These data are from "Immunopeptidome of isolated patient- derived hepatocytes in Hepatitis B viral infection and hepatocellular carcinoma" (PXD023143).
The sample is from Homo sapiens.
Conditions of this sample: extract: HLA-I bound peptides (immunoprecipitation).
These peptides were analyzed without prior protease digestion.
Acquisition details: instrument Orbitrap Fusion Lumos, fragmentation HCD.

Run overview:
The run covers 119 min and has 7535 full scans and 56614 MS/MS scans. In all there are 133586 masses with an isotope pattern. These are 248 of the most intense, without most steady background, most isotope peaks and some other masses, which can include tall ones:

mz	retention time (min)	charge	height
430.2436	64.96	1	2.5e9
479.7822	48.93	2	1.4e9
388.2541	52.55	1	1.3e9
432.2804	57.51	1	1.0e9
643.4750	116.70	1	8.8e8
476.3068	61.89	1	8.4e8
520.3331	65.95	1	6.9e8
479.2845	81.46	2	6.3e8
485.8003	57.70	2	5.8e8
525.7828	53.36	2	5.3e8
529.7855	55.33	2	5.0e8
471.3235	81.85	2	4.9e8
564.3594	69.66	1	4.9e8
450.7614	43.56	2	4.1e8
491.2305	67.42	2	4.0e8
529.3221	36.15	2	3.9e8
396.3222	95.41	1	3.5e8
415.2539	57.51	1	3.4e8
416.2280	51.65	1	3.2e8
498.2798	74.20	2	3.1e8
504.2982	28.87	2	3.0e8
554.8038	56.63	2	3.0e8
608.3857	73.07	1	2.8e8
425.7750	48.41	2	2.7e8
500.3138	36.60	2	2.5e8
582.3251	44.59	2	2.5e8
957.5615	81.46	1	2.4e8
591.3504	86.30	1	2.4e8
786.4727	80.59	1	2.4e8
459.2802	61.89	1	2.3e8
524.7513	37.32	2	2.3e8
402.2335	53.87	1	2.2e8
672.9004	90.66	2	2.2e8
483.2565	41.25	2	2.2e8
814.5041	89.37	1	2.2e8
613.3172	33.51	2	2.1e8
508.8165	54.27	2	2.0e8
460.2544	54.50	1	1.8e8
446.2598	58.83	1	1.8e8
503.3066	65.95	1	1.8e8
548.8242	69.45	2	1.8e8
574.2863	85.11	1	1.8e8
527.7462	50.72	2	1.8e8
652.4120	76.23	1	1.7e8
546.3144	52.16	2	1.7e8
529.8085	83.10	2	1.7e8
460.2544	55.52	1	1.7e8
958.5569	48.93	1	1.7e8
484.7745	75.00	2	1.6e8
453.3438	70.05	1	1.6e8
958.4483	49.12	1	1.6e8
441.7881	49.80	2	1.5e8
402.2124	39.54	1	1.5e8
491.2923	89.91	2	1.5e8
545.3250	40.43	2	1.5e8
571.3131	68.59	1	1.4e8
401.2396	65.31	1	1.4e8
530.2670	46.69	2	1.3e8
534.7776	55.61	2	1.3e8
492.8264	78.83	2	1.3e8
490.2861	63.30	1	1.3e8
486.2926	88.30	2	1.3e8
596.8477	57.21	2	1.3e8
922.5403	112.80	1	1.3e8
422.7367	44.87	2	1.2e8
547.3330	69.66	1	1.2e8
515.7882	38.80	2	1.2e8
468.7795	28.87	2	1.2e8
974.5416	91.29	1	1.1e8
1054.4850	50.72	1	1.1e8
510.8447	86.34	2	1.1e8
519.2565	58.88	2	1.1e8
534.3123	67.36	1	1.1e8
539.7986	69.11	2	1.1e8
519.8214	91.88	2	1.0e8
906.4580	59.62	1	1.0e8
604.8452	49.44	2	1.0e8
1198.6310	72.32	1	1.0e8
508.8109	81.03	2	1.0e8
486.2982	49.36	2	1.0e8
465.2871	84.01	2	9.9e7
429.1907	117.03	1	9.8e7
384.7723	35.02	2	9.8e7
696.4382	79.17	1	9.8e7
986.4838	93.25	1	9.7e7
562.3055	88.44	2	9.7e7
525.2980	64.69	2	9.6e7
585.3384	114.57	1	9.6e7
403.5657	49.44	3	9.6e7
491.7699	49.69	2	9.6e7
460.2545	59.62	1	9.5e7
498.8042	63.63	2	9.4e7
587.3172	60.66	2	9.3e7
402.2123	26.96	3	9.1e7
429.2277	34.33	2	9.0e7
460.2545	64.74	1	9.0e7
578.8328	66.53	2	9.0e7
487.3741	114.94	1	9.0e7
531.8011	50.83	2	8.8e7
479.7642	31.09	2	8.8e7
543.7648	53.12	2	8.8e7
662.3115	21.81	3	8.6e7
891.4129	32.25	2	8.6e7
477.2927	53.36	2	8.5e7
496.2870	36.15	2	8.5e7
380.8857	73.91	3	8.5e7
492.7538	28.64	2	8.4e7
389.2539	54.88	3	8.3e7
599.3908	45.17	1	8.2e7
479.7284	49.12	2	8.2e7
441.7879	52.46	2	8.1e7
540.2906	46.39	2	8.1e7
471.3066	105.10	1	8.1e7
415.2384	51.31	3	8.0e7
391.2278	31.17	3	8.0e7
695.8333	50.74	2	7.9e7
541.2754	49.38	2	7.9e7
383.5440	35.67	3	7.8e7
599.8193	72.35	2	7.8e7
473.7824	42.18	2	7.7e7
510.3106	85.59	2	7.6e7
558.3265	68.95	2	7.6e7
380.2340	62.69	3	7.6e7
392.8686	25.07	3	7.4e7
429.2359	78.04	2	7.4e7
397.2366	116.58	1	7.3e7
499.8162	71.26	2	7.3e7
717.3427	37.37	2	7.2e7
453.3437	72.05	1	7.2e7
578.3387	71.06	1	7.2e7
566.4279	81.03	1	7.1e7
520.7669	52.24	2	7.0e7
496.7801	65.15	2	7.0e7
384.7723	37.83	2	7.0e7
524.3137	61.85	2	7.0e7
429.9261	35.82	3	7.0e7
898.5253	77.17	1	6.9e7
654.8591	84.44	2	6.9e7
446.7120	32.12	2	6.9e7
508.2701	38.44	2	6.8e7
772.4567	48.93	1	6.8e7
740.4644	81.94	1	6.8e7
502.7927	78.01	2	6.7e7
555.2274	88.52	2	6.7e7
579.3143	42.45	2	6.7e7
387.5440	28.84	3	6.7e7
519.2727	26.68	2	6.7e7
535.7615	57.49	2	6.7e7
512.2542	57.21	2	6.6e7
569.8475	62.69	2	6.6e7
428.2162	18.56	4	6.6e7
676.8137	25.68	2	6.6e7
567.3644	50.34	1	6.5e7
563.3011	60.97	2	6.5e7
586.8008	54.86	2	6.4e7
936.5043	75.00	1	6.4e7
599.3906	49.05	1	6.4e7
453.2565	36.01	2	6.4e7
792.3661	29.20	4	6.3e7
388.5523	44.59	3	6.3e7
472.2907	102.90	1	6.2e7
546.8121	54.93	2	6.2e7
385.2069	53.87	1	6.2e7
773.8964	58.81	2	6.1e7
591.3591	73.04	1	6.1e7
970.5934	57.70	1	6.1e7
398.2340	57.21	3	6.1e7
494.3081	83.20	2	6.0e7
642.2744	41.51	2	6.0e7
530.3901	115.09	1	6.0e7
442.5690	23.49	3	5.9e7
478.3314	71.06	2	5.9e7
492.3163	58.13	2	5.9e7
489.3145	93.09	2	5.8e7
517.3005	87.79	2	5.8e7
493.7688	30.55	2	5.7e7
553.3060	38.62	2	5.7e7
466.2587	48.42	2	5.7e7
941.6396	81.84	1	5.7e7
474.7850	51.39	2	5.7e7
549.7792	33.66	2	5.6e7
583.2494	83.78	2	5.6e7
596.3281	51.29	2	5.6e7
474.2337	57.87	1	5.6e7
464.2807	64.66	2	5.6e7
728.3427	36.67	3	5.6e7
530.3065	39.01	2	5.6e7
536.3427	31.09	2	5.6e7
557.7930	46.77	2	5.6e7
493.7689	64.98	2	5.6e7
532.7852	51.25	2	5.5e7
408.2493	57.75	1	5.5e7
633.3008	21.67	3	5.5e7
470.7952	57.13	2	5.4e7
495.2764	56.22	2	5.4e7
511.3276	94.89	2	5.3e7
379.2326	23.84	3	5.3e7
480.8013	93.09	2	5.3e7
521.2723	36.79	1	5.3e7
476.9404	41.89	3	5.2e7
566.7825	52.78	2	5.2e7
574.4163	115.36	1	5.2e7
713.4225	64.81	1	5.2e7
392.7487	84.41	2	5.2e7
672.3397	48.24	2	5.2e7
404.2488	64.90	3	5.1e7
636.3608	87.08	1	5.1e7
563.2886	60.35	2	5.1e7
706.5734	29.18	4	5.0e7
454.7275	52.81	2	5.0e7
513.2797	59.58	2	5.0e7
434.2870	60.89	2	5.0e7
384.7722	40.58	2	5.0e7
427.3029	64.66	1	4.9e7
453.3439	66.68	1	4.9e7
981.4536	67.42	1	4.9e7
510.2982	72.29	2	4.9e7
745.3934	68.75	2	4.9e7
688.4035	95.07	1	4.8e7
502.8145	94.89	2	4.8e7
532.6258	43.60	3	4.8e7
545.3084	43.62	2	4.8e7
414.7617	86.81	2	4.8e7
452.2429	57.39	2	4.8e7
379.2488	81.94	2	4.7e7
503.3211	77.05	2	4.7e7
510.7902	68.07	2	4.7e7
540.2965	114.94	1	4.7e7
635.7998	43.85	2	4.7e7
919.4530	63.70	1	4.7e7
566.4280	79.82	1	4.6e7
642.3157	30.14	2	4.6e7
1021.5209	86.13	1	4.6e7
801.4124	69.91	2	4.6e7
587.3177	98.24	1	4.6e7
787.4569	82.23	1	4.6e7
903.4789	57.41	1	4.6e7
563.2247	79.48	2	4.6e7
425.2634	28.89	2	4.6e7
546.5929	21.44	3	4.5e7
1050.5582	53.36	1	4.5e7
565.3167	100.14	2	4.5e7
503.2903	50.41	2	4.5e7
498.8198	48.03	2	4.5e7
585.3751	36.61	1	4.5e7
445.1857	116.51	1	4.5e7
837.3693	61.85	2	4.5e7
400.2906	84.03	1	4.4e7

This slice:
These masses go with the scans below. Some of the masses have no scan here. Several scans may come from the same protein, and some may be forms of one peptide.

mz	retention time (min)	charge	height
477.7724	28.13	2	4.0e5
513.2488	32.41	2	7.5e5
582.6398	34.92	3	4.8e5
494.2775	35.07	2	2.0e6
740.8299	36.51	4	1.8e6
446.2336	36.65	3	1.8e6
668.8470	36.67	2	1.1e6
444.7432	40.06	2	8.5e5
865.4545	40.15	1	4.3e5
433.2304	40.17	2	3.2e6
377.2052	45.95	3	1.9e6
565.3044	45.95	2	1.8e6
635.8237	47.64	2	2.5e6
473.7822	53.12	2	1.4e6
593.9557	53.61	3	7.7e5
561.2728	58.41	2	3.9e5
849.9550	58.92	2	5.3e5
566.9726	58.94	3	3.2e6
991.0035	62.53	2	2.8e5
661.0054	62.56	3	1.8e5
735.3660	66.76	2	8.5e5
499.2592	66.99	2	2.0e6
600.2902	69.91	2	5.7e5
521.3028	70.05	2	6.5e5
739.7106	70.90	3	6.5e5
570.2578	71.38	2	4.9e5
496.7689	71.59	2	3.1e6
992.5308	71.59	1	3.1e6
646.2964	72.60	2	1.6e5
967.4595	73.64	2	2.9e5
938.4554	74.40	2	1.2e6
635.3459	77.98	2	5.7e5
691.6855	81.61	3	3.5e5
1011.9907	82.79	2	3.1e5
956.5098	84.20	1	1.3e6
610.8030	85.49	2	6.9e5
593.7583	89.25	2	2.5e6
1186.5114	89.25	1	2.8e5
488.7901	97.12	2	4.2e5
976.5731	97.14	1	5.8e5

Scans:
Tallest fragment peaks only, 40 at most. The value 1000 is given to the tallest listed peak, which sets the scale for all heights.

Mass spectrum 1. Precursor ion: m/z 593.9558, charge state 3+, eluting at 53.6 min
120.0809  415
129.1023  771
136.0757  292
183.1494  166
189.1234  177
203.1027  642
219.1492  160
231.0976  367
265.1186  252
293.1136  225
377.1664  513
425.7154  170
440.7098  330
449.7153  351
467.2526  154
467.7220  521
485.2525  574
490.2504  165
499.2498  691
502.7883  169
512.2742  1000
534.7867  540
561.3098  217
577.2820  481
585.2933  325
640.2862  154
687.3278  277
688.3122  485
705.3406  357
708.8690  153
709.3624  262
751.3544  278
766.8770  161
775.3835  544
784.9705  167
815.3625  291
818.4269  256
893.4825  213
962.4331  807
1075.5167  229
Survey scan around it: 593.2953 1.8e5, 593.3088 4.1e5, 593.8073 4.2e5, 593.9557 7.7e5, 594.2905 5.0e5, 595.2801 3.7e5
Candidate: TEEQRNGFIQSLKDD
Confidence: 99%
From: Immunoglobulin G-binding protein A (spa, P38507, Staphylococcus aureus), a common contaminant
What each peak is:
962.4331	b8
203.1027	a2
775.3835	y13 2+
377.1664	y3
688.3122	y6-NH3
577.2820	y5
120.0809	imm(F)
231.0976	b2
705.3406	y6
815.3625	b7
687.3278	y6-H2O
818.4269	y7
1075.5167	b9
490.2504	y4
766.8770	y13-NH3 2+

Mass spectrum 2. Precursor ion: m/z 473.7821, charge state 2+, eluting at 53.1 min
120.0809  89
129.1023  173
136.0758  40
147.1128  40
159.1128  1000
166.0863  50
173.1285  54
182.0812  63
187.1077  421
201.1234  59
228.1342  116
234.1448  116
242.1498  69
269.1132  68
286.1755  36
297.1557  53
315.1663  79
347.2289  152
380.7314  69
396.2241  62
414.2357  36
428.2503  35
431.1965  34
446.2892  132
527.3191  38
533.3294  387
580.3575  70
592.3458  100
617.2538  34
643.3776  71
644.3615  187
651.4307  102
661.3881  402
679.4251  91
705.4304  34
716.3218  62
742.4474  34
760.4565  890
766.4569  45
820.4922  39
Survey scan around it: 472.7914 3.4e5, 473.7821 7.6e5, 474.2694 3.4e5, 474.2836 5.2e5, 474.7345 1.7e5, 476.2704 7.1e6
Candidate: SVVQSVLSK
Confidence: 99%
From: Zinc finger protein 618 (ZNF618, Q5T7W0)
What each peak is:
159.1128	a2
760.4565	y7
187.1077	b2
661.3881	y6
533.3294	y5
644.3615	y6-NH3
129.1023	y1-H2O
347.2289	y3
228.1342	internal VQ
234.1448	y2
315.1663	internal VQS
643.3776	y6-H2O
380.7314	y7 2+
396.2241	b4-H2O
201.1234	internal LS
173.1285	internal LS-CO
297.1557	internal VQS-H2O
147.1128	y1
286.1755	b3
414.2357	b4
428.2503	internal QSVL
742.4474	y7-H2O

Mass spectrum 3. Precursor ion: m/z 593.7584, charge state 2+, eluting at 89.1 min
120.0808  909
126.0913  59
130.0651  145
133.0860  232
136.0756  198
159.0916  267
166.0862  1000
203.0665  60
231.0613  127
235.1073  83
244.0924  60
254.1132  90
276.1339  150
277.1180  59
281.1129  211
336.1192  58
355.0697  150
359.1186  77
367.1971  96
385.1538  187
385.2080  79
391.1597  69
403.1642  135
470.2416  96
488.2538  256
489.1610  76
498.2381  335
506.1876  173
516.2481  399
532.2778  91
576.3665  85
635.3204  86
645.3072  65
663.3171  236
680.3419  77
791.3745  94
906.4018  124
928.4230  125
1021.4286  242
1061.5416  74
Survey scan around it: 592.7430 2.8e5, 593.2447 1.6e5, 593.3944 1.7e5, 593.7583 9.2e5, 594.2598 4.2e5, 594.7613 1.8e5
Candidate: MPSSIFQDDF
Confidence: 95%
From: Complement C4-A (C4A, P0C0L4) (or a close relative)
What each peak is:
166.0862	y1
120.0808	imm(F)
516.2481	b5
498.2381	b5-H2O
488.2538	a5
1021.4286	b9
663.3171	b6
281.1129	y2
385.1538	b4-H2O
506.1876	y4-H2O
276.1339	internal FQ
403.1642	b4
231.0613	internal DD
906.4018	b8
791.3745	b7
532.2778	internal PSSIF
635.3204	a6
385.2080	internal PSSI
359.1186	internal QDD
391.1597	internal FQD
645.3072	b6-H2O
203.0665	internal DD-CO
244.0924	internal QD

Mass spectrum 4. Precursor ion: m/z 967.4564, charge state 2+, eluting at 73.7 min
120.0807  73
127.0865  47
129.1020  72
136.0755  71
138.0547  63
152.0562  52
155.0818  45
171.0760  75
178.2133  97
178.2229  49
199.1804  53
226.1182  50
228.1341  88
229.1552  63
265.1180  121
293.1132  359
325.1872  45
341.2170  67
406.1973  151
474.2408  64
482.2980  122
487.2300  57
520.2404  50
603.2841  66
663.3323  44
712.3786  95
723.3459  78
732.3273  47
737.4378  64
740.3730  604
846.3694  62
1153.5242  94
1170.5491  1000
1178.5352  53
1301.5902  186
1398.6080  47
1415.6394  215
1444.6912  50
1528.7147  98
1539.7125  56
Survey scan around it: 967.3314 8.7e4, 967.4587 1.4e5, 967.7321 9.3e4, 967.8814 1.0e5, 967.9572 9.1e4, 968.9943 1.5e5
Candidate: YEILNMPNLNEEQRNG
Confidence: 99%
From: Immunoglobulin G-binding protein A (spa, P38507, Staphylococcus aureus), a common contaminant
What each peak is:
1170.5491	y10
293.1132	b2
1415.6394	y12
1301.5902	y11
406.1973	b3
265.1180	a2
1528.7147	y13
1153.5242	y10-NH3
228.1341	internal LN
136.0755	imm(Y)
341.2170	internal ILN
603.2841	y5
474.2408	y4
846.3694	y7
732.3273	y6
1398.6080	y12-NH3
325.1872	internal PNL

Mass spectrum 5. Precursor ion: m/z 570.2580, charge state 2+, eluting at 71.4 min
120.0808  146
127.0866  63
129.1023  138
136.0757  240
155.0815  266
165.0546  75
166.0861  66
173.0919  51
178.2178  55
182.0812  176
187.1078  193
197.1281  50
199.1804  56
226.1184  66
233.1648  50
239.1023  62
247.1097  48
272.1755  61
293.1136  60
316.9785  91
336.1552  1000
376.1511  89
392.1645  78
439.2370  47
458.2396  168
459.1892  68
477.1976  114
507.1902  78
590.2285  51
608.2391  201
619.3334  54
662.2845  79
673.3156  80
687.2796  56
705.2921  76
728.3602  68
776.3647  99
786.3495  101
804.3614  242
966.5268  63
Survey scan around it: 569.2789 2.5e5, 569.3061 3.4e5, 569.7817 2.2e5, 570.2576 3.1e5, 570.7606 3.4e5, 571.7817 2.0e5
Candidate: MPYDTPVPGY
Confidence: 99%
From: Glycogen phosphorylase, brain form (PYGB, P11216) (or a close relative)
What each peak is:
336.1552	y3
155.0815	internal PG
804.3614	b7
136.0757	imm(Y)
608.2391	b5
182.0812	y1
477.1976	internal PYDT
786.3495	b7-H2O
776.3647	a7
376.1511	internal PYD
673.3156	internal PYDTPV
392.1645	b3
507.1902	b4
705.2921	b6
127.0866	internal PG-CO
239.1023	y2
687.2796	b6-H2O
590.2285	b5-H2O
197.1281	internal PV

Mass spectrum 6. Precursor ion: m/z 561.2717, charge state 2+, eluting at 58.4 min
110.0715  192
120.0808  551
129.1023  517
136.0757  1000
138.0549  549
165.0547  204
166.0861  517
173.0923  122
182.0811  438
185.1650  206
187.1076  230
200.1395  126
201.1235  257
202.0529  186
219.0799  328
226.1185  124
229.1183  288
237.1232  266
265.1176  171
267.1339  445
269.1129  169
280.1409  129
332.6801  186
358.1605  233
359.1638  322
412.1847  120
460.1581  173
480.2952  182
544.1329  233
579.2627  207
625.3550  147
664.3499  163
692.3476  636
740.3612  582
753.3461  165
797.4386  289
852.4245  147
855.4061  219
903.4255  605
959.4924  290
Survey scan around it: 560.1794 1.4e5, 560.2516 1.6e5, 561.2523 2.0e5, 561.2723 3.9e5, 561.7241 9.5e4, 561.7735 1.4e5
Candidate: AQHQNIYTF
Confidence: 99%
From: Zinc finger protein 790 (ZNF790, Q6PG37)
What each peak is:
136.0757	imm(Y)
692.3476	b6
120.0808	imm(F)
166.0861	y1
267.1339	y2
855.4061	b7
579.2627	b5
110.0715	imm(H)
664.3499	a6
412.1847	y3-H2O

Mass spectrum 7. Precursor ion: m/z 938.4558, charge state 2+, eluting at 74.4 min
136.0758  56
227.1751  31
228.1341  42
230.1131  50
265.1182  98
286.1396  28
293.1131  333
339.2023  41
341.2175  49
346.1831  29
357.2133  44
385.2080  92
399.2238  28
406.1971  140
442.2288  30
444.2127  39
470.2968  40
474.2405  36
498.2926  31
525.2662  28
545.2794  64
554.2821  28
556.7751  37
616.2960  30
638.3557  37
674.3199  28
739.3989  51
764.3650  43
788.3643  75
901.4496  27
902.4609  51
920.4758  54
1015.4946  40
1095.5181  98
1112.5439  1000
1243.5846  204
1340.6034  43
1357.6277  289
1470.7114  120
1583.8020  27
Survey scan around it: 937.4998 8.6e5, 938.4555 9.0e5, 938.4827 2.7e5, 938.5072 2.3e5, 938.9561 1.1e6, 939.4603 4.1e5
Against scan 4, this peptide measures about 58.00 Da lighter. Recurring here: that scan's b2 and b3. Shifted by that mass: that scan's y5 to 545.2794 (y4 here), y6 to 674.3199 (y5 here), y7 to 788.3643 (y6 here), y10 to 1112.5439 (y9 here), y11 to 1243.5846 (y10 here).
Candidate: YEILNMPNLNEEQRN-[Amidated]
Confidence: 99%
From: Immunoglobulin G-binding protein A (spa, P38507, Staphylococcus aureus), a common contaminant
What each peak is:
1112.5439	y9
293.1131	b2
1357.6277	y11
1243.5846	y10
406.1971	b3
1470.7114	y12
265.1182	a2
1095.5181	y9-NH3
788.3643	y6
545.2794	y4
136.0758	imm(Y)
341.2175	internal ILN
764.3650	b6
1340.6034	y11-NH3
228.1341	internal LN
1015.4946	y8
556.7751	y9 2+
227.1751	internal IL
616.2960	b5-NH3
674.3199	y5
901.4496	y7
1583.8020	y13

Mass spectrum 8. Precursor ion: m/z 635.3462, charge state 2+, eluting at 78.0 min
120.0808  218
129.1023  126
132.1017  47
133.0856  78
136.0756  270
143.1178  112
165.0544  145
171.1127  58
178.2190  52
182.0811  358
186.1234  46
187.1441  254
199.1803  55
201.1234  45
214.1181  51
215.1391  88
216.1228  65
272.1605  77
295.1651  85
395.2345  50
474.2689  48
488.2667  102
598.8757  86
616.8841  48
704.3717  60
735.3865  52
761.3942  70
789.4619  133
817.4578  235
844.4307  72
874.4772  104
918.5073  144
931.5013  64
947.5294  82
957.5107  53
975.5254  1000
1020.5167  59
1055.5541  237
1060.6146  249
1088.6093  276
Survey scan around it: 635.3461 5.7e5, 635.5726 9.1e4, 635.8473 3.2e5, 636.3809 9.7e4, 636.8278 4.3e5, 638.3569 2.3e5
Candidate: TLFREGITGLY
Confidence: 99%
From: Mitochondrial carnitine/acylcarnitine carrier protein (SLC25A20, O43772)
What each peak is:
975.5254	b9
182.0811	y1
1088.6093	b10
136.0756	imm(Y)
187.1441	a2
1060.6146	a10
1055.5541	y9
817.4578	b7
120.0808	imm(F)
918.5073	b8
789.4619	a7
143.1178	internal GI-CO
488.2667	b9 2+
215.1391	b2
295.1651	y2
947.5294	a9
272.1605	internal GIT
704.3717	b6
171.1127	internal GI
957.5107	b9-H2O

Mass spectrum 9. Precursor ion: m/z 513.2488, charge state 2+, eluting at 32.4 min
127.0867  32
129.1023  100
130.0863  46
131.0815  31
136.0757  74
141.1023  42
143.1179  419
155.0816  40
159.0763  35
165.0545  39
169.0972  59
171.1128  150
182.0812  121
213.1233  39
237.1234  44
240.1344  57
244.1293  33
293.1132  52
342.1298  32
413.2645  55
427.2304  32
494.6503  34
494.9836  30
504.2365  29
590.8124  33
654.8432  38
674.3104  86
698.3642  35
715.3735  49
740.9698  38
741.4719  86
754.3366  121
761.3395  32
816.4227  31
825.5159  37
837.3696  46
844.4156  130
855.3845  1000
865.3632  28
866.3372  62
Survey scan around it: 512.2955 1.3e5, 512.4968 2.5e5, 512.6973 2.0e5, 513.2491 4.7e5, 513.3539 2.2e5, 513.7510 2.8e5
Candidate: AVTGRTEEY
Confidence: 99%
From: Serine/threonine-protein kinase WNK1 (WNK1, Q9H4A3)
What each peak is:
855.3845	y7
143.1179	a2
171.1128	b2
844.4156	b8
754.3366	y6
182.0812	y1
136.0757	imm(Y)
293.1132	y2-H2O
715.3735	b7
837.3696	y7-H2O
159.0763	internal TG
816.4227	a8
131.0815	internal TG-CO

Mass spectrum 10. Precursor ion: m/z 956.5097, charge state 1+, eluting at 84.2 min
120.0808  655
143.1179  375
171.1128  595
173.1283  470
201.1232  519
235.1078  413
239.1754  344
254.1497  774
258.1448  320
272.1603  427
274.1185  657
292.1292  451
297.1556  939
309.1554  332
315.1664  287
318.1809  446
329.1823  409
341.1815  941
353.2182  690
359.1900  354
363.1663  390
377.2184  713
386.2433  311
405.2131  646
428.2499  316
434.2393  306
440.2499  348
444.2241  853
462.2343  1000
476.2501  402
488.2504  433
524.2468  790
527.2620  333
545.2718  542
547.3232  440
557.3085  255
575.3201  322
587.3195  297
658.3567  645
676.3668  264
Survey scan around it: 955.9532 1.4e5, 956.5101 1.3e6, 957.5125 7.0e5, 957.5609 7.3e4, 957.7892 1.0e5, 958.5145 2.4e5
Candidate: AVFSGITVY
Confidence: 99%
From: Semaphorin-6A (SEMA6A, Q9H2E6)
What each peak is:
462.2343	b5
444.2241	b5-H2O
254.1497	internal GIT-H2O
377.2184	a4
274.1185	internal FSG-H2O
120.0808	imm(F)
405.2131	b4
658.3567	b7-H2O
171.1128	b2
292.1292	internal FSG
318.1809	b3
547.3232	a6
272.1603	internal GIT
143.1179	a2
359.1900	internal SGIT
575.3201	b6
258.1448	internal SGI
434.2393	a5
676.3668	b7
557.3085	b6-H2O

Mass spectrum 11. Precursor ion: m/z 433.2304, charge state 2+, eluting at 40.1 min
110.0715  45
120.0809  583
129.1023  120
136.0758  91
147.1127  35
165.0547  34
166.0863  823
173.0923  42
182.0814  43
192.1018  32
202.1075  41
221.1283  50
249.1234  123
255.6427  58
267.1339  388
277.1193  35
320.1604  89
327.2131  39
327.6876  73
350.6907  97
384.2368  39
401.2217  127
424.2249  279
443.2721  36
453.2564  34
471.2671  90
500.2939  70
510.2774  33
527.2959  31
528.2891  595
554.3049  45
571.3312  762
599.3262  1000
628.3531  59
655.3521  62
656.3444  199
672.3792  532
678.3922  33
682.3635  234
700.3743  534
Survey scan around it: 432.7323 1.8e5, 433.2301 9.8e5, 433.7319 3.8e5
Candidate: RAVGSGATF
Confidence: 98%
From: Complement C4-A (C4A, P0C0L4) (or a close relative)
What each peak is:
599.3262	b7
166.0863	y1
571.3312	a7
528.2891	b6
120.0809	imm(F)
700.3743	b8
672.3792	a8
267.1339	y2
424.2249	precursor-H2O 2+
682.3635	b8-H2O
249.1234	y2-H2O
350.6907	b8 2+
471.2671	b5
320.1604	y3-H2O
500.2939	a6
255.6427	b6-H2O 2+
173.0923	internal AT
327.2131	b3
384.2368	b4
443.2721	a5
453.2564	b5-H2O
510.2774	b6-H2O

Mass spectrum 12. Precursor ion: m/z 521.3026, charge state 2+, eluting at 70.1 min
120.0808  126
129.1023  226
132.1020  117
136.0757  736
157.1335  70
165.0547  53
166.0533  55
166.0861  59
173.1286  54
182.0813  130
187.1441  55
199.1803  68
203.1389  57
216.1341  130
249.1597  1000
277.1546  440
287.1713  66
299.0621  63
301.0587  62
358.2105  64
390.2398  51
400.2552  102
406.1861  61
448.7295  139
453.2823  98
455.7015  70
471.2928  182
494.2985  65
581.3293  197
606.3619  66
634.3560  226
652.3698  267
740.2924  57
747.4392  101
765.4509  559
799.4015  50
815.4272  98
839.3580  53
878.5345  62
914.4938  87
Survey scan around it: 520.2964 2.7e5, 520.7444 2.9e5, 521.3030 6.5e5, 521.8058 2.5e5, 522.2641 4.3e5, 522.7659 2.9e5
Candidate: YLLASKAYL
Confidence: 99%
From: Integrator complex subunit 2 (INTS2, Q9H0H0)
What each peak is:
249.1597	a2
136.0757	imm(Y)
765.4509	y7
277.1546	b2
652.3698	y6
634.3560	y6-H2O
581.3293	y5
216.1341	internal SK
132.1020	y1
400.2552	internal LASK
747.4392	b7
287.1713	internal ASK
494.2985	y4
358.2105	internal ASKA
878.5345	y8
390.2398	b3

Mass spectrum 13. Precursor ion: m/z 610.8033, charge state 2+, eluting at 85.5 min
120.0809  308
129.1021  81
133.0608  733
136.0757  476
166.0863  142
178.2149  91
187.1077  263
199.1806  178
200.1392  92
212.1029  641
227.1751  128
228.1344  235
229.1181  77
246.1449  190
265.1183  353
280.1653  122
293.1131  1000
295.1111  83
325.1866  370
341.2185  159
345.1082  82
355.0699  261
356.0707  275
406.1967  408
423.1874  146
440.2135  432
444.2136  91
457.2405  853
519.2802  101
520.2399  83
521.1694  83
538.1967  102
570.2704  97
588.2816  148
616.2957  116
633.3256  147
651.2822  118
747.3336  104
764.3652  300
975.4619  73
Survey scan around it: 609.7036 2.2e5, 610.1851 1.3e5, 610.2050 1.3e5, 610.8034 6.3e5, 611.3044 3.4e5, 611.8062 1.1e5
Against scan 4, this peptide measures about 713.31 Da lighter. Shared peaks include that scan's b2 and b3. Moved by the same mass: scan 4's y7 to 133.0608 (y1 here), y10 to 457.2405 (y4 here), y11 to 588.2816 (y5 here).
Candidate: YEILNMPNLN
Confidence: 99%
From: Immunoglobulin G-binding protein A (spa, P38507, Staphylococcus aureus), a common contaminant
What each peak is:
293.1131	b2
457.2405	y4
133.0608	y1
212.1029	internal PN
136.0757	imm(Y)
440.2135	y4-NH3
406.1967	b3
325.1866	internal PNL
265.1183	a2
764.3652	b6
228.1344	y2-H2O
246.1449	y2
199.1806	internal IL-CO
341.2185	internal ILN
588.2816	y5
633.3256	b5
227.1751	internal IL
616.2957	b5-NH3
747.3336	b6-NH3
519.2802	b4
229.1181	y2-NH3
975.4619	b8

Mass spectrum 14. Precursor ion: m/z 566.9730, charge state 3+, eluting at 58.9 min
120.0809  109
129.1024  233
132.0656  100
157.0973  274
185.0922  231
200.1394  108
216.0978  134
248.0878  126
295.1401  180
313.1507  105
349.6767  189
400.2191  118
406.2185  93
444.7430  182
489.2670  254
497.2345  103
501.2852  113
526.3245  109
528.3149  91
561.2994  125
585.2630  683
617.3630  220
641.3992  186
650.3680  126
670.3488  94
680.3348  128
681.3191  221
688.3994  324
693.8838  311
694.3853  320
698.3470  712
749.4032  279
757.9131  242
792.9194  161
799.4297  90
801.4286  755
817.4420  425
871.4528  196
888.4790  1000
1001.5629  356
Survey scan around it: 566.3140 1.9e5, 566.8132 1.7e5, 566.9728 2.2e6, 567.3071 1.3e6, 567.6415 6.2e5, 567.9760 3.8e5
Candidate: PSQSANLLAEAKKLND
Confidence: 99%
From: Immunoglobulin G-binding protein A (spa, P38507, Staphylococcus aureus), a common contaminant
What each peak is:
888.4790	y8
801.4286	y15 2+
698.3470	b7
585.2630	b6
817.4420	y7
1001.5629	y9
688.3994	y6
694.3853	y13 2+ M+1
693.8838	y13 2+
749.4032	y14-NH3 2+
157.0973	a2
489.2670	y4
757.9131	y14 2+
185.0922	b2
681.3191	b7-NH3
617.3630	y5
871.4528	y8-NH3
444.7430	y8 2+
295.1401	b3-H2O
792.9194	y15-NH3 2+
216.0978	internal SQ
680.3348	b7-H2O
650.3680	y12 2+
248.0878	y2
561.2994	precursor-NH3 3+
400.2191	y7-H2O 2+
501.2852	y9 2+
200.1394	internal AK
313.1507	b3
670.3488	a7
799.4297	y7-H2O

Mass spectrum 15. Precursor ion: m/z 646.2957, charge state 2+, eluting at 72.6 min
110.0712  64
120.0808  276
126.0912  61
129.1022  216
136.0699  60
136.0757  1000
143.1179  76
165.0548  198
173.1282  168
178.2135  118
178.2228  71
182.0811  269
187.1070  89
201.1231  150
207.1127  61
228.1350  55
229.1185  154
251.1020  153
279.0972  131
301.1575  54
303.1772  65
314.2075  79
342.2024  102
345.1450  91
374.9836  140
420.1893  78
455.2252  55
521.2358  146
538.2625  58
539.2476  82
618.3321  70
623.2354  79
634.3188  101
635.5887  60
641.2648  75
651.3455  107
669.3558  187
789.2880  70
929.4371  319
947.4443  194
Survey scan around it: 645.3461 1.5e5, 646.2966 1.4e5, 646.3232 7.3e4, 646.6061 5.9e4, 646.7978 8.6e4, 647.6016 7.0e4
Candidate: QPASATLYDYY
Confidence: 90%
From: Complement C4-A (C4A, P0C0L4) (or a close relative)
What each peak is:
136.0757	imm(Y)
929.4371	b9-H2O
182.0811	y1
947.4443	b9
669.3558	b7
251.1020	internal YD-CO
279.0972	internal YD
651.3455	b7-H2O
345.1450	y2
539.2476	b6-NH3
623.2354	y4
538.2625	b6-H2O
455.2252	b5

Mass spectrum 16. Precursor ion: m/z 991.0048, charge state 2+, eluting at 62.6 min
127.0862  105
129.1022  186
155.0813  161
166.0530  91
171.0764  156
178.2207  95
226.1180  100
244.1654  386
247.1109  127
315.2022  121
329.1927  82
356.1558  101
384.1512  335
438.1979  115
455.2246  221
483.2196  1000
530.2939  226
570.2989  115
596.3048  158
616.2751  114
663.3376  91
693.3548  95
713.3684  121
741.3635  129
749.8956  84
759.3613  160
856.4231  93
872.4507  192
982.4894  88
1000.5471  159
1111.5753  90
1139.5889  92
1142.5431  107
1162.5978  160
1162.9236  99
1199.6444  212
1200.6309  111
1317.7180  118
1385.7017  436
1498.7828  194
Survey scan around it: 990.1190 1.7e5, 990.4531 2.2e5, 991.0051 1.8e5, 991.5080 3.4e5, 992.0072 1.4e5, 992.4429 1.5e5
Candidate: [Gln->pyro-Glu]-QSANVLGEAQKLNDSQAPK
Confidence: 99%
From: Immunoglobulin G-binding protein A (spa, P38507, Staphylococcus aureus), a common contaminant
What each peak is:
483.2196	b5
1385.7017	y13
244.1654	y2
384.1512	b4
530.2939	y5
455.2246	a5
1199.6444	y11
1498.7828	y14
872.4507	y8
129.1022	y1-H2O
759.3613	y7
1000.5471	y9
596.3048	b6
171.0764	a2
315.2022	y3
356.1558	a4
693.3548	y13 2+
1111.5753	y10-NH3
982.4894	precursor-NH3 2+
749.8956	y14 2+

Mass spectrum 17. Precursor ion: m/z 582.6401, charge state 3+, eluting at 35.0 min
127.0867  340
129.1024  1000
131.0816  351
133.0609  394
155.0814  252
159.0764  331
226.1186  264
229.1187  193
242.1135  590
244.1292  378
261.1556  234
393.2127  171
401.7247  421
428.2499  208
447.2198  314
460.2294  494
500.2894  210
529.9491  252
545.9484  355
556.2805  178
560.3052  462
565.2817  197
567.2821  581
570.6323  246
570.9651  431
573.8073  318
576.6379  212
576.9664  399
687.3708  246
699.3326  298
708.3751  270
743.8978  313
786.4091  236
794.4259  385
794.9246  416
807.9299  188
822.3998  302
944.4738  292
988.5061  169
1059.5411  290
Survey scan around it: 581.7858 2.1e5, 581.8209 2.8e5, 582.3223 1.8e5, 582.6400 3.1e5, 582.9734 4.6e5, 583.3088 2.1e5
Candidate: GTTADKIAADNKLADKN
Confidence: 99%
From: Immunoglobulin G-binding protein A (spa, P38507, Staphylococcus aureus), a common contaminant
What each peak is:
242.1135	b3-H2O
560.3052	y5
401.7247	y7 2+
794.9246	y15 2+ M+1
576.9664	precursor-NH3 3+
133.0609	y1
794.4259	y15 2+
244.1292	y2-NH3
131.0816	y2 2+
159.0764	b2
447.2198	y4
743.8978	y14 2+
944.4738	b10
1059.5411	y10
708.3751	y13 2+
529.9491	y15 3+
687.3708	b7
261.1556	y2
576.6379	precursor-H2O 3+
428.2499	internal ADKI
393.2127	y7-NH3 2+
988.5061	y9

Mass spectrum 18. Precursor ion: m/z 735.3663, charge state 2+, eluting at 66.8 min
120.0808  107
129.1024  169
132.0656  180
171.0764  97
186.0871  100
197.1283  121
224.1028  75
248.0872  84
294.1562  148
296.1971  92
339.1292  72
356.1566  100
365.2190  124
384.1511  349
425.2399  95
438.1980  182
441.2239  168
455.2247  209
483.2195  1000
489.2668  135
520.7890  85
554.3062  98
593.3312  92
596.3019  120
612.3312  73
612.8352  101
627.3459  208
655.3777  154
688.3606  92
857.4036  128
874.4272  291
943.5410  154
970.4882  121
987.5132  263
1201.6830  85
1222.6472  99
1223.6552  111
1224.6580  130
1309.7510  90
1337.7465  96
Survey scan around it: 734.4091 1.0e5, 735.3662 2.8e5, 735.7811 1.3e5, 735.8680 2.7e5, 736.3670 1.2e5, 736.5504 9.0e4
Against scan 16, the neutral mass is about 511.28 Da lighter. Recurring here: scan 16's b4, b5 and b6. Moved by the same mass: scan 16's y7 to 248.0872 (y2 here), y9 to 489.2668 (y4 here), y11 to 688.3606 (y6 here), y13 to 874.4272 (y8 here), y14 to 987.5132 (y9 here).
Candidate: [Gln->pyro-Glu]-QSANVLGEAQKLND
Confidence: 90%
From: Immunoglobulin G-binding protein A (spa, P38507, Staphylococcus aureus), a common contaminant
What each peak is:
483.2195	b5
384.1511	b4
874.4272	y8
987.5132	y9
455.2247	a5
489.2668	y4
1224.6580	b12 M+2
857.4036	y8-NH3
970.4882	y9-NH3
596.3019	b6
1223.6552	b12 M+1
186.0871	internal AN
356.1566	a4
1222.6472	b12
171.0764	a2
688.3606	y6
248.0872	y2

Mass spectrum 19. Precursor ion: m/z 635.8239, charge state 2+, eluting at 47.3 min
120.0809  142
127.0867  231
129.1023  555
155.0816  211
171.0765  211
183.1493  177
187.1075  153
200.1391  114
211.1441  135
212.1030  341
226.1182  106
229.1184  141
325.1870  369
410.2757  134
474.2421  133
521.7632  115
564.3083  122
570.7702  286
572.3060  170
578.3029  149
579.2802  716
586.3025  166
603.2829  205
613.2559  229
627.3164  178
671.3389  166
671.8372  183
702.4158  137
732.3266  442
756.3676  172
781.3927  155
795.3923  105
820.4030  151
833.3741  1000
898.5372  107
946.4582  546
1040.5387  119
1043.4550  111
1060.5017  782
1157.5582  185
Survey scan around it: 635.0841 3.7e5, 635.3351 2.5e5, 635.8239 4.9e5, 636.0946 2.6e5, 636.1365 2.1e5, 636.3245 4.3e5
Candidate: LPNLTEEQRNG
Confidence: 99%
From: Immunoglobulin G-binding protein A (spa, P38507, Staphylococcus aureus), a common contaminant
What each peak is:
833.3741	y7
1060.5017	y9
579.2802	y10 2+
946.4582	y8
732.3266	y6
325.1870	b3
212.1030	internal PN
570.7702	y10-NH3 2+
603.2829	y5
1157.5582	y10
183.1493	a2
211.1441	b2
474.2421	y4

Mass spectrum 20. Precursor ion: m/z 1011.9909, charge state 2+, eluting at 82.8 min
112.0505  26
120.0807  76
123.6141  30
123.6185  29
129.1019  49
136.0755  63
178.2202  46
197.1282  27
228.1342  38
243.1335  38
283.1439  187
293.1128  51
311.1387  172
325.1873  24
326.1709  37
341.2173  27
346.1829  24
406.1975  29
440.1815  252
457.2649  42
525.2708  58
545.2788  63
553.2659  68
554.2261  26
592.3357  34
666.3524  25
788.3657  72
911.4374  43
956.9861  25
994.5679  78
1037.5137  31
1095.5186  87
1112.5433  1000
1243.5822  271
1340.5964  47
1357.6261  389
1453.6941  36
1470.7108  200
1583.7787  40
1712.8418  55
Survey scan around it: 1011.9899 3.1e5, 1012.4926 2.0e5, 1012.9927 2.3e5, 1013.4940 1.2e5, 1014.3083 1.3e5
Against scan 7, this peptide measures about 147.07 Da heavier. Recurring here: scan 7's y4, y6, y9, y10, y11 and y12. Moved by the same mass: scan 7's b2 to 440.1815 (b3 here), b3 to 553.2659 (b4 here), b6 to 911.4374 (b7 here).
Candidate: FYEILNMPNLNEEQRN-[Amidated]
Confidence: 99%
From: Immunoglobulin G-binding protein A (spa, P38507, Staphylococcus aureus), a common contaminant
What each peak is:
1112.5433	y9
1357.6261	y11
1243.5822	y10
440.1815	b3
1470.7108	y12
283.1439	a2
311.1387	b2
1095.5186	y9-NH3
120.0807	imm(F)
788.3657	y6
553.2659	b4
545.2788	y4
136.0755	imm(Y)
525.2708	a4
1712.8418	y14
293.1128	internal YE
1340.5964	y11-NH3
911.4374	b7
243.1335	internal EI
228.1342	internal LN
1453.6941	y12-NH3
406.1975	internal YEI
341.2173	internal ILN
666.3524	b5
325.1873	internal PNL

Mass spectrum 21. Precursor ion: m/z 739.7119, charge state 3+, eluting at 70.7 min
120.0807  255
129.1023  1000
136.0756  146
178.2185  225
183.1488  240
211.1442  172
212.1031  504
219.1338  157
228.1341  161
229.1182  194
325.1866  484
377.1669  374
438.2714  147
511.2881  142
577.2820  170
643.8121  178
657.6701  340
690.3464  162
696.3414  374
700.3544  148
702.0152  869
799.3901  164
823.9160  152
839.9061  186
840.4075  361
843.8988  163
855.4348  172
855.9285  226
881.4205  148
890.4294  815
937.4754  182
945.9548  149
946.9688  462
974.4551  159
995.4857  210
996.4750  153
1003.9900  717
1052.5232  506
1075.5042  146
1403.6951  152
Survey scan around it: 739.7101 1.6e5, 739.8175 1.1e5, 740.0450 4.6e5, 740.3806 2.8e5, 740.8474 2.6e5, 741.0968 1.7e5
Relative to scan 19, the neutral mass is about 946.48 Da heavier. Shared peaks include scan 19's b2 and b3. Shifted by that mass, divided by the ion's charge: scan 19's y10 2+ to 1052.5232 (y18 2+ here).
Candidate: LPNLTEEQRNGFIQSLKDD
Confidence: 90%
From: Immunoglobulin G-binding protein A (spa, P38507, Staphylococcus aureus), a common contaminant
What each peak is:
702.0152	y18 3+
890.4294	y15 2+
1003.9900	y17 2+
1052.5232	y18 2+
212.1031	internal PN
325.1866	b3
946.9688	y16 2+
377.1669	y3
840.4075	y14 2+ M+1
120.0807	imm(F)
183.1488	a2
855.9285	b15-NH3 2+
995.4857	y17-NH3 2+
839.9061	y14 2+
855.4348	b15-H2O 2+
211.1442	b2
577.2820	y5
228.1341	internal NL
1403.6951	y12-NH3
700.3544	b12 2+
881.4205	y15-H2O 2+
438.2714	b4

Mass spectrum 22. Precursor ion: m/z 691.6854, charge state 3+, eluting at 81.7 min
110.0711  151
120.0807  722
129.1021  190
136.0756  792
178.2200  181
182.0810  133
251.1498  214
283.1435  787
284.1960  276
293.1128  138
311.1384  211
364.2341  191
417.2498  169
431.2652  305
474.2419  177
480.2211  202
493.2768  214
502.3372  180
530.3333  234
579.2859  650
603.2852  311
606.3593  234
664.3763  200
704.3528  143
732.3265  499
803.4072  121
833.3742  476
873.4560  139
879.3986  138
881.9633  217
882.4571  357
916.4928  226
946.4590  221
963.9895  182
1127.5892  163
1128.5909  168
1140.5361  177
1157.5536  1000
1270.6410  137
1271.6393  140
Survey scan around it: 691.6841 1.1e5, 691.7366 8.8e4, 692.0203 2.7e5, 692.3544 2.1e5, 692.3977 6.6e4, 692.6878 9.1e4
Compared with scan 19, the neutral mass is about 802.40 Da heavier. The peaks in common include scan 19's y4, y5, y6, y7, y8, y10 and y10 2+. Moved by the same mass: scan 19's b3 to 1127.5892 (b9 here).
Candidate: FYEILHLPNLTEEQRNG
Confidence: 99%
From: Immunoglobulin G-binding protein A (spa, P38507, Staphylococcus aureus), a common contaminant
What each peak is:
1157.5536	y10
136.0756	imm(Y)
283.1435	a2
120.0807	imm(F)
579.2859	y10 2+
732.3265	y6
833.3742	y7
882.4571	y15 2+ M+1
603.2852	y5
916.4928	b7
946.4590	y8
881.9633	y15 2+
493.2768	internal EILH
251.1498	internal LH
311.1384	b2
364.2341	internal ILH
1140.5361	y10-NH3
474.2419	y4
1128.5909	b9 M+1
1127.5892	b9
110.0711	imm(H)
704.3528	y12 2+
1271.6393	y11 M+1
293.1128	internal YE
1270.6410	y11
803.4072	b6

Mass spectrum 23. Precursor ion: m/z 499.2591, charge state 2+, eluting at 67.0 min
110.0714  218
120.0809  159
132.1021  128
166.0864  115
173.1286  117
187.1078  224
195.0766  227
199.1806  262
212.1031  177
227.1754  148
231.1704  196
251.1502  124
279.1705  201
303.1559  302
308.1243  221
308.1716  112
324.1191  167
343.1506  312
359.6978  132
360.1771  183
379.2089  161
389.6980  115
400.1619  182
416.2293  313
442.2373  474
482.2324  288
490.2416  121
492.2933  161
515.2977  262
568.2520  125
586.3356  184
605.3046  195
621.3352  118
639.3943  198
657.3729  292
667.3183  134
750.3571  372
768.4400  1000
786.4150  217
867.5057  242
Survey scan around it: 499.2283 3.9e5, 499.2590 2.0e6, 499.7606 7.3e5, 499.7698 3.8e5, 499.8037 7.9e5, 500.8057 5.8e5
Candidate: NPEAAVHIF
Confidence: 99%
From: DnaJ homolog subfamily C member 13 (DNAJC13, O75165)
What each peak is:
442.2373	y8 2+
416.2293	y3
657.3729	y6
515.2977	y4
195.0766	b2-NH3
110.0714	imm(H)
786.4150	y7
279.1705	y2
605.3046	internal PEAAVH
586.3356	y5
360.1771	b7 2+
212.1031	b2
324.1191	b3-NH3
379.2089	internal AAVH
120.0809	imm(F)
166.0864	y1
308.1716	internal AVH

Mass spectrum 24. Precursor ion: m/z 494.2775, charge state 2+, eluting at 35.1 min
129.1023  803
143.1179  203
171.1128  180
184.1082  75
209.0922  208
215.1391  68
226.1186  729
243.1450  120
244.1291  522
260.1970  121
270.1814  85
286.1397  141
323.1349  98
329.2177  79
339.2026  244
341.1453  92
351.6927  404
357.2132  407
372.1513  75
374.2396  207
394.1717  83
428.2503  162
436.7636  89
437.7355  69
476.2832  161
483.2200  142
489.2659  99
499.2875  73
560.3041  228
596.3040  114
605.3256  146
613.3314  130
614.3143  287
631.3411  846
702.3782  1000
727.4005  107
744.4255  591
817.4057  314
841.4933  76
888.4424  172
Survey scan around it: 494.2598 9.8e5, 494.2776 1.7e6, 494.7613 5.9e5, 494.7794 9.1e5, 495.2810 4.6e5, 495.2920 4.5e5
Candidate: DKIAADNKL
Confidence: 99%
From: Immunoglobulin G-binding protein A (spa, P38507, Staphylococcus aureus), a common contaminant
What each peak is:
631.3411	y6
226.1186	b2-H2O
744.4255	y7
244.1291	b2
357.2132	b3
614.3143	b6
339.2026	b3-H2O
560.3041	y5
374.2396	y3
428.2503	b4
613.3314	y6-H2O
260.1970	y2
243.1450	internal NK
596.3040	b6-H2O
727.4005	y7-NH3
489.2659	y4
436.7636	y8 2+
329.2177	a3
372.1513	internal AADN
499.2875	b5
Further peaks fit a co-eluting peptide: VADPETRTV [z=2] - b2 171.1128, b3 286.1397, y4 476.2832, y5 605.3256, y6 702.3782, y7 817.4057, y8 888.4424

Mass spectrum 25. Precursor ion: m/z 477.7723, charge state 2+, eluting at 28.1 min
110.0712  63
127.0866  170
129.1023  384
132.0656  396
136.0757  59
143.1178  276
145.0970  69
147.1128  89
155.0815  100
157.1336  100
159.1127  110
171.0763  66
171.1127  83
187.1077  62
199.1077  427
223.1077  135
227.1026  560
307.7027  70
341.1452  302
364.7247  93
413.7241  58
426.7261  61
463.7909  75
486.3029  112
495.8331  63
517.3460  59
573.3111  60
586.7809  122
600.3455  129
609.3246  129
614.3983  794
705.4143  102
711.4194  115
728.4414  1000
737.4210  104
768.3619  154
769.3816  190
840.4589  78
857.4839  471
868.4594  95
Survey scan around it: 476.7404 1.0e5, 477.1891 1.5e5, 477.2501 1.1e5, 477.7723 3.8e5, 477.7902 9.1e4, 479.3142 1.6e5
Candidate: PENPTIRK
Confidence: 99%
From: DnaJ homolog subfamily C member 13 (DNAJC13, O75165)
What each peak is:
728.4414	y6
614.3983	y5
227.1026	b2
857.4839	y7
199.1077	a2
129.1023	y1-H2O
341.1452	b3
711.4194	y6-NH3
364.7247	y6 2+
147.1128	y1
840.4589	y7-NH3
307.7027	y5 2+
517.3460	y4

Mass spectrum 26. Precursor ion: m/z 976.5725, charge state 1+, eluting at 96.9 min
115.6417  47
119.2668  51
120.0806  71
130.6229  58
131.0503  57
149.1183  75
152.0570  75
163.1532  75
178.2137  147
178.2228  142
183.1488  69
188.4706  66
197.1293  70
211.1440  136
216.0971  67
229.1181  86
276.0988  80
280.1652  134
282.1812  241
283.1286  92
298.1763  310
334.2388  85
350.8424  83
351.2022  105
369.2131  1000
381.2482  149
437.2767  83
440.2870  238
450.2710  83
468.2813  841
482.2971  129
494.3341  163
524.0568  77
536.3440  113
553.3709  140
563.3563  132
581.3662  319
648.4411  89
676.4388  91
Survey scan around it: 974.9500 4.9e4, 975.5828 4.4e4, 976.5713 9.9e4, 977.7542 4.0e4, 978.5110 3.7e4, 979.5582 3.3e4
Candidate: SPIAVLLTY
Confidence: 99%
From: Zinc finger MYND domain-containing protein 15 (ZMYND15, Q9H091)
What each peak is:
369.2131	b4
468.2813	b5
581.3662	b6
298.1763	b3
282.1812	internal PIA
440.2870	a5
494.3341	internal PIAVL
381.2482	internal PIAV
553.3709	a6
211.1440	internal PI
563.3563	b6-H2O
351.2022	b4-H2O
283.1286	y2
676.4388	b7-H2O
450.2710	b5-H2O
183.1488	internal PI-CO

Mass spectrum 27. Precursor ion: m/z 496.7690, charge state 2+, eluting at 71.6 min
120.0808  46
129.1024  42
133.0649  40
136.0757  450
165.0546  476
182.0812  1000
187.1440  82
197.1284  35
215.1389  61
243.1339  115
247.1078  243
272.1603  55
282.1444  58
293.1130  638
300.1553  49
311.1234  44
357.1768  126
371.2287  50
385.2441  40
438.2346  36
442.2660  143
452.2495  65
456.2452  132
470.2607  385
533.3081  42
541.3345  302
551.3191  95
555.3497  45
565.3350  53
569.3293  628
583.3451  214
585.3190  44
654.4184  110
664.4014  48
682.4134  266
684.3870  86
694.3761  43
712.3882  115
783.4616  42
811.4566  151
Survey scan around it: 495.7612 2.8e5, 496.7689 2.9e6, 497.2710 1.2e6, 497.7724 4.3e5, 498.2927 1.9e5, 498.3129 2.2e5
Candidate: VPTTGIIEY
Confidence: 99%
From: Guanine nucleotide-binding protein subunit alpha-11 (GNA11, P29992) (or a close relative)
What each peak is:
182.0812	y1
293.1130	y2-H2O
569.3293	b6
136.0757	imm(Y)
470.2607	internal PTTGI
541.3345	a6
682.4134	b7
583.3451	internal PTTGII
811.4566	b8
456.2452	b5
357.1768	internal PTTG
243.1339	internal IE
654.4184	a7
551.3191	b6-H2O
215.1389	internal IE-CO
282.1444	internal PTT-H2O
272.1603	internal TGI
300.1553	internal PTT
664.4014	b7-H2O
311.1234	y2
783.4616	a8
385.2441	internal TGII
438.2346	b5-H2O
197.1284	b2

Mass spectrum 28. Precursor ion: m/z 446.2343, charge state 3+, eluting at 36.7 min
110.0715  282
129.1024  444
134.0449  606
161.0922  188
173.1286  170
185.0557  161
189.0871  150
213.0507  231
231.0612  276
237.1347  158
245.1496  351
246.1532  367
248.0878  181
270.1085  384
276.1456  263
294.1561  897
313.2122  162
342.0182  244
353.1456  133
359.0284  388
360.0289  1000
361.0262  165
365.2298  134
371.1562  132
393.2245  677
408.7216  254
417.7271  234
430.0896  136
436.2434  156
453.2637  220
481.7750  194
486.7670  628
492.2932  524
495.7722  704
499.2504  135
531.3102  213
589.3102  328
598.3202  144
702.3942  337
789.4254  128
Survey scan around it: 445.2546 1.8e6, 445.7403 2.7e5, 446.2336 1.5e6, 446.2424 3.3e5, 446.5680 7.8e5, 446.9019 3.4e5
Candidate: GVHVVKPGDTVND
Confidence: 99%
From: Immunoglobulin G-binding protein A (spa, P38507, Staphylococcus aureus), a common contaminant
What each peak is:
294.1561	b3
495.7722	b10 2+
393.2245	b4
486.7670	b10-H2O 2+
134.0449	y1
492.2932	b5
129.1024	a2
270.1085	internal PGD
110.0715	imm(H)
231.0612	y2-NH3
276.1456	b3-H2O
248.0878	y2
237.1347	internal VH
436.2434	b9-H2O 2+
365.2298	a4
371.1562	internal PGDT

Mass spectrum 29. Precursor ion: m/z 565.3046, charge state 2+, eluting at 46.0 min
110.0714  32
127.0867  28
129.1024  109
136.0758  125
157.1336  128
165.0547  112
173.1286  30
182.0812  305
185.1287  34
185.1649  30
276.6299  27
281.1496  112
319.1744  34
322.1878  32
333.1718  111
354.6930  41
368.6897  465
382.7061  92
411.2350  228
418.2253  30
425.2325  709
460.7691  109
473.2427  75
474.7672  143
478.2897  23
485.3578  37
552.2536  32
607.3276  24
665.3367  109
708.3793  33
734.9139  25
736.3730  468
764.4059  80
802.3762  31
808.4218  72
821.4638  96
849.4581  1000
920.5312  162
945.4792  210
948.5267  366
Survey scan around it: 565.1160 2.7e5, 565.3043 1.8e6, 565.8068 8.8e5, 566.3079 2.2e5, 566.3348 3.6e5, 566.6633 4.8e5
Candidate: AIHREELVY
Confidence: 99%
From: Complement C4-A (C4A, P0C0L4) (or a close relative)
What each peak is:
849.4581	b7
425.2325	b7 2+
736.3730	b6
368.6897	b6 2+
948.5267	b8
182.0812	y1
945.4792	y7
920.5312	a8
474.7672	b8 2+
157.1336	a2
136.0758	imm(Y)
281.1496	y2
821.4638	a7
473.2427	y7 2+
808.4218	y6
185.1287	b2
708.3793	a6
552.2536	internal HREE
110.0714	imm(H)
322.1878	b3
607.3276	b5
478.2897	b4

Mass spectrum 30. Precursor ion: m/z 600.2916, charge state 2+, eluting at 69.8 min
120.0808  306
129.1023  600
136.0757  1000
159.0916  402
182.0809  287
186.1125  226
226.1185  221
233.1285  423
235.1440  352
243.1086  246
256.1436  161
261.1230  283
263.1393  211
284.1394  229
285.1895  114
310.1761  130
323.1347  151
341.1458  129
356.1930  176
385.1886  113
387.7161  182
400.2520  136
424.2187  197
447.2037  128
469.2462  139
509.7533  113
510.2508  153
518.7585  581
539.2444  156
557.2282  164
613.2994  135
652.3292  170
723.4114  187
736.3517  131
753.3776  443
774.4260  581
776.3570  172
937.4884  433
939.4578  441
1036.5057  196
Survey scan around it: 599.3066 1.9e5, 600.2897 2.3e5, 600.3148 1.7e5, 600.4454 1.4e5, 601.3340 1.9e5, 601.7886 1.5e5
Candidate: YPWTIDNKY
Confidence: 99%
From: Alpha- and gamma-adaptin-binding protein p34 (AAGAB, Q6PD74)
What each peak is:
136.0757	imm(Y)
518.7585	y8 2+
753.3776	y6
939.4578	y7
233.1285	a2
159.0916	imm(W)
182.0809	y1
261.1230	b2
284.1394	internal PW
424.2187	y3
1036.5057	y8
776.3570	b6
652.3292	y5
256.1436	internal PW-CO
539.2444	y4
613.2994	internal PWTID
736.3517	y6-NH3
310.1761	y2
447.2037	b3
385.1886	internal PWT
509.7533	b8 2+

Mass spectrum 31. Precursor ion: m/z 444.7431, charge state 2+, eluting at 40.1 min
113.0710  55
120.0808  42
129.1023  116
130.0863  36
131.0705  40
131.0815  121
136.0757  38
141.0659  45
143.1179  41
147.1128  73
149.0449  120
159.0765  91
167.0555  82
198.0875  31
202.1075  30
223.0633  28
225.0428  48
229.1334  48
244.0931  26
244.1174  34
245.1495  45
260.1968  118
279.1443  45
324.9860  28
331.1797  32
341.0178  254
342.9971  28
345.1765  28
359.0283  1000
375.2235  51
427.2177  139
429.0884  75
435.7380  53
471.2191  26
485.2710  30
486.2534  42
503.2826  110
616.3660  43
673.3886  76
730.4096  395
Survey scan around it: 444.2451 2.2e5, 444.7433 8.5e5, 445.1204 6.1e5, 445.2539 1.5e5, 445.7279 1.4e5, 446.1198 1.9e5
Candidate: GTGGIQDLK
Confidence: 99%
From: Exocyst complex component 5 (EXOC5, O00471)
What each peak is:
730.4096	y7
131.0815	a2
260.1968	y2
129.1023	y1-H2O
503.2826	y4
159.0765	b2
673.3886	y6
147.1128	y1
435.7380	precursor-H2O 2+
375.2235	y3
141.0659	b2-H2O
616.3660	y5
486.2534	y4-NH3
130.0863	y1-NH3
198.0875	b3-H2O
485.2710	y4-H2O

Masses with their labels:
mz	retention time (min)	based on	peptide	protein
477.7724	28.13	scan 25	PENPTIRK	DNAJC13
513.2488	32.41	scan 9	AVTGRTEEY	WNK1
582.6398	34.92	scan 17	GTTADKIAADNKLADKN	spa of Staphylococcus aureus, a contaminant
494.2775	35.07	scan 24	DKIAADNKL	spa of Staphylococcus aureus, a contaminant
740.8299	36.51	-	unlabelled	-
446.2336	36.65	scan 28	GVHVVKPGDTVND	spa of Staphylococcus aureus, a contaminant
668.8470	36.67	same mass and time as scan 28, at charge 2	GVHVVKPGDTVND	spa of Staphylococcus aureus, a contaminant
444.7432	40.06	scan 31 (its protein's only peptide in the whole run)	GTGGIQDLK	EXOC5 (rests on one peptide)
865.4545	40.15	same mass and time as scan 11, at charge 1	RAVGSGATF	C4A (or a close relative)
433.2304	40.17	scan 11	RAVGSGATF	C4A (or a close relative)
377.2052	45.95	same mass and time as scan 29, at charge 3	AIHREELVY	C4A (or a close relative)
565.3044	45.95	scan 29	AIHREELVY	C4A (or a close relative)
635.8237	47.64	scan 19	LPNLTEEQRNG	spa of Staphylococcus aureus, a contaminant
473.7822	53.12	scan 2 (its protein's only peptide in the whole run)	SVVQSVLSK	ZNF618 (rests on one peptide)
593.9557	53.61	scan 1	TEEQRNGFIQSLKDD	spa of Staphylococcus aureus, a contaminant
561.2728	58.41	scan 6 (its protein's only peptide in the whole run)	AQHQNIYTF	ZNF790 (rests on one peptide)
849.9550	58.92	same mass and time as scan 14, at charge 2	PSQSANLLAEAKKLND	spa of Staphylococcus aureus, a contaminant
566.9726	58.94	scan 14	PSQSANLLAEAKKLND	spa of Staphylococcus aureus, a contaminant
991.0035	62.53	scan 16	[Gln->pyro-Glu]-QSANVLGEAQKLNDSQAPK	spa of Staphylococcus aureus, a contaminant
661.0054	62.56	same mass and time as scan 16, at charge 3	[Gln->pyro-Glu]-QSANVLGEAQKLNDSQAPK	spa of Staphylococcus aureus, a contaminant
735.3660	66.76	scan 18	[Gln->pyro-Glu]-QSANVLGEAQKLND	spa of Staphylococcus aureus, a contaminant
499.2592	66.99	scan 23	NPEAAVHIF	DNAJC13
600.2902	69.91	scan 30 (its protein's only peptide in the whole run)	YPWTIDNKY	AAGAB (rests on one peptide)
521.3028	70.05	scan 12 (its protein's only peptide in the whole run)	YLLASKAYL	INTS2 (rests on one peptide)
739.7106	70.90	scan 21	LPNLTEEQRNGFIQSLKDD	spa of Staphylococcus aureus, a contaminant
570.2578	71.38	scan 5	MPYDTPVPGY	PYGB (or a close relative)
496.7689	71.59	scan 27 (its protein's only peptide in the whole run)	VPTTGIIEY	GNA11 (or a close relative) (rests on one peptide)
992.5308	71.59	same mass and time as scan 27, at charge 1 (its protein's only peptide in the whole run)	VPTTGIIEY	GNA11 (or a close relative) (rests on one peptide)
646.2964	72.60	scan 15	QPASATLYDYY	C4A (or a close relative)
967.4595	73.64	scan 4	YEILNMPNLNEEQRNG	spa of Staphylococcus aureus, a contaminant
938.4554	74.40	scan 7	YEILNMPNLNEEQRN-[Amidated]	spa of Staphylococcus aureus, a contaminant
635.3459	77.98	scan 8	TLFREGITGLY	SLC25A20
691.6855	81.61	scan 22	FYEILHLPNLTEEQRNG	spa of Staphylococcus aureus, a contaminant
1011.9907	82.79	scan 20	FYEILNMPNLNEEQRN-[Amidated]	spa of Staphylococcus aureus, a contaminant
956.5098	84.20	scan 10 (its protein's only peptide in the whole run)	AVFSGITVY	SEMA6A (rests on one peptide)
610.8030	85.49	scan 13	YEILNMPNLN	spa of Staphylococcus aureus, a contaminant
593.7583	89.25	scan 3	MPSSIFQDDF	C4A (or a close relative)
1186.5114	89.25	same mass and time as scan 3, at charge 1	MPSSIFQDDF	C4A (or a close relative)
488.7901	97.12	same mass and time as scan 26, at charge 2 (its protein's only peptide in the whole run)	SPIAVLLTY	ZMYND15 (rests on one peptide)
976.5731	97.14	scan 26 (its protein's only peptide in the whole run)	SPIAVLLTY	ZMYND15 (rests on one peptide)

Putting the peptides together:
- Scans 1, 4, 7, 13, 14, 16, 17, 18, 19, 20, 21, 22, 24 and 28: 14 peptides of Immunoglobulin G-binding protein A (spa, P38507, Staphylococcus aureus), a common contaminant. These scans cover residues 74-92, 108-124, 249-264, 282-306, 413-425 and 431-447 of its 508 residues.
- Scans 3, 11, 15 and 29: 4 peptides of Complement C4-A (C4A, P0C0L4). These scans cover residues 193-202, 494-502, 938-946 and 1550-1560 of its 1744 residues. Each could also come from a close relative.
- Scans 23 and 25: 2 peptides of DnaJ homolog subfamily C member 13 (DNAJC13, O75165). These scans cover residues 1600-1607 and 1911-1919 of its 2243 residues.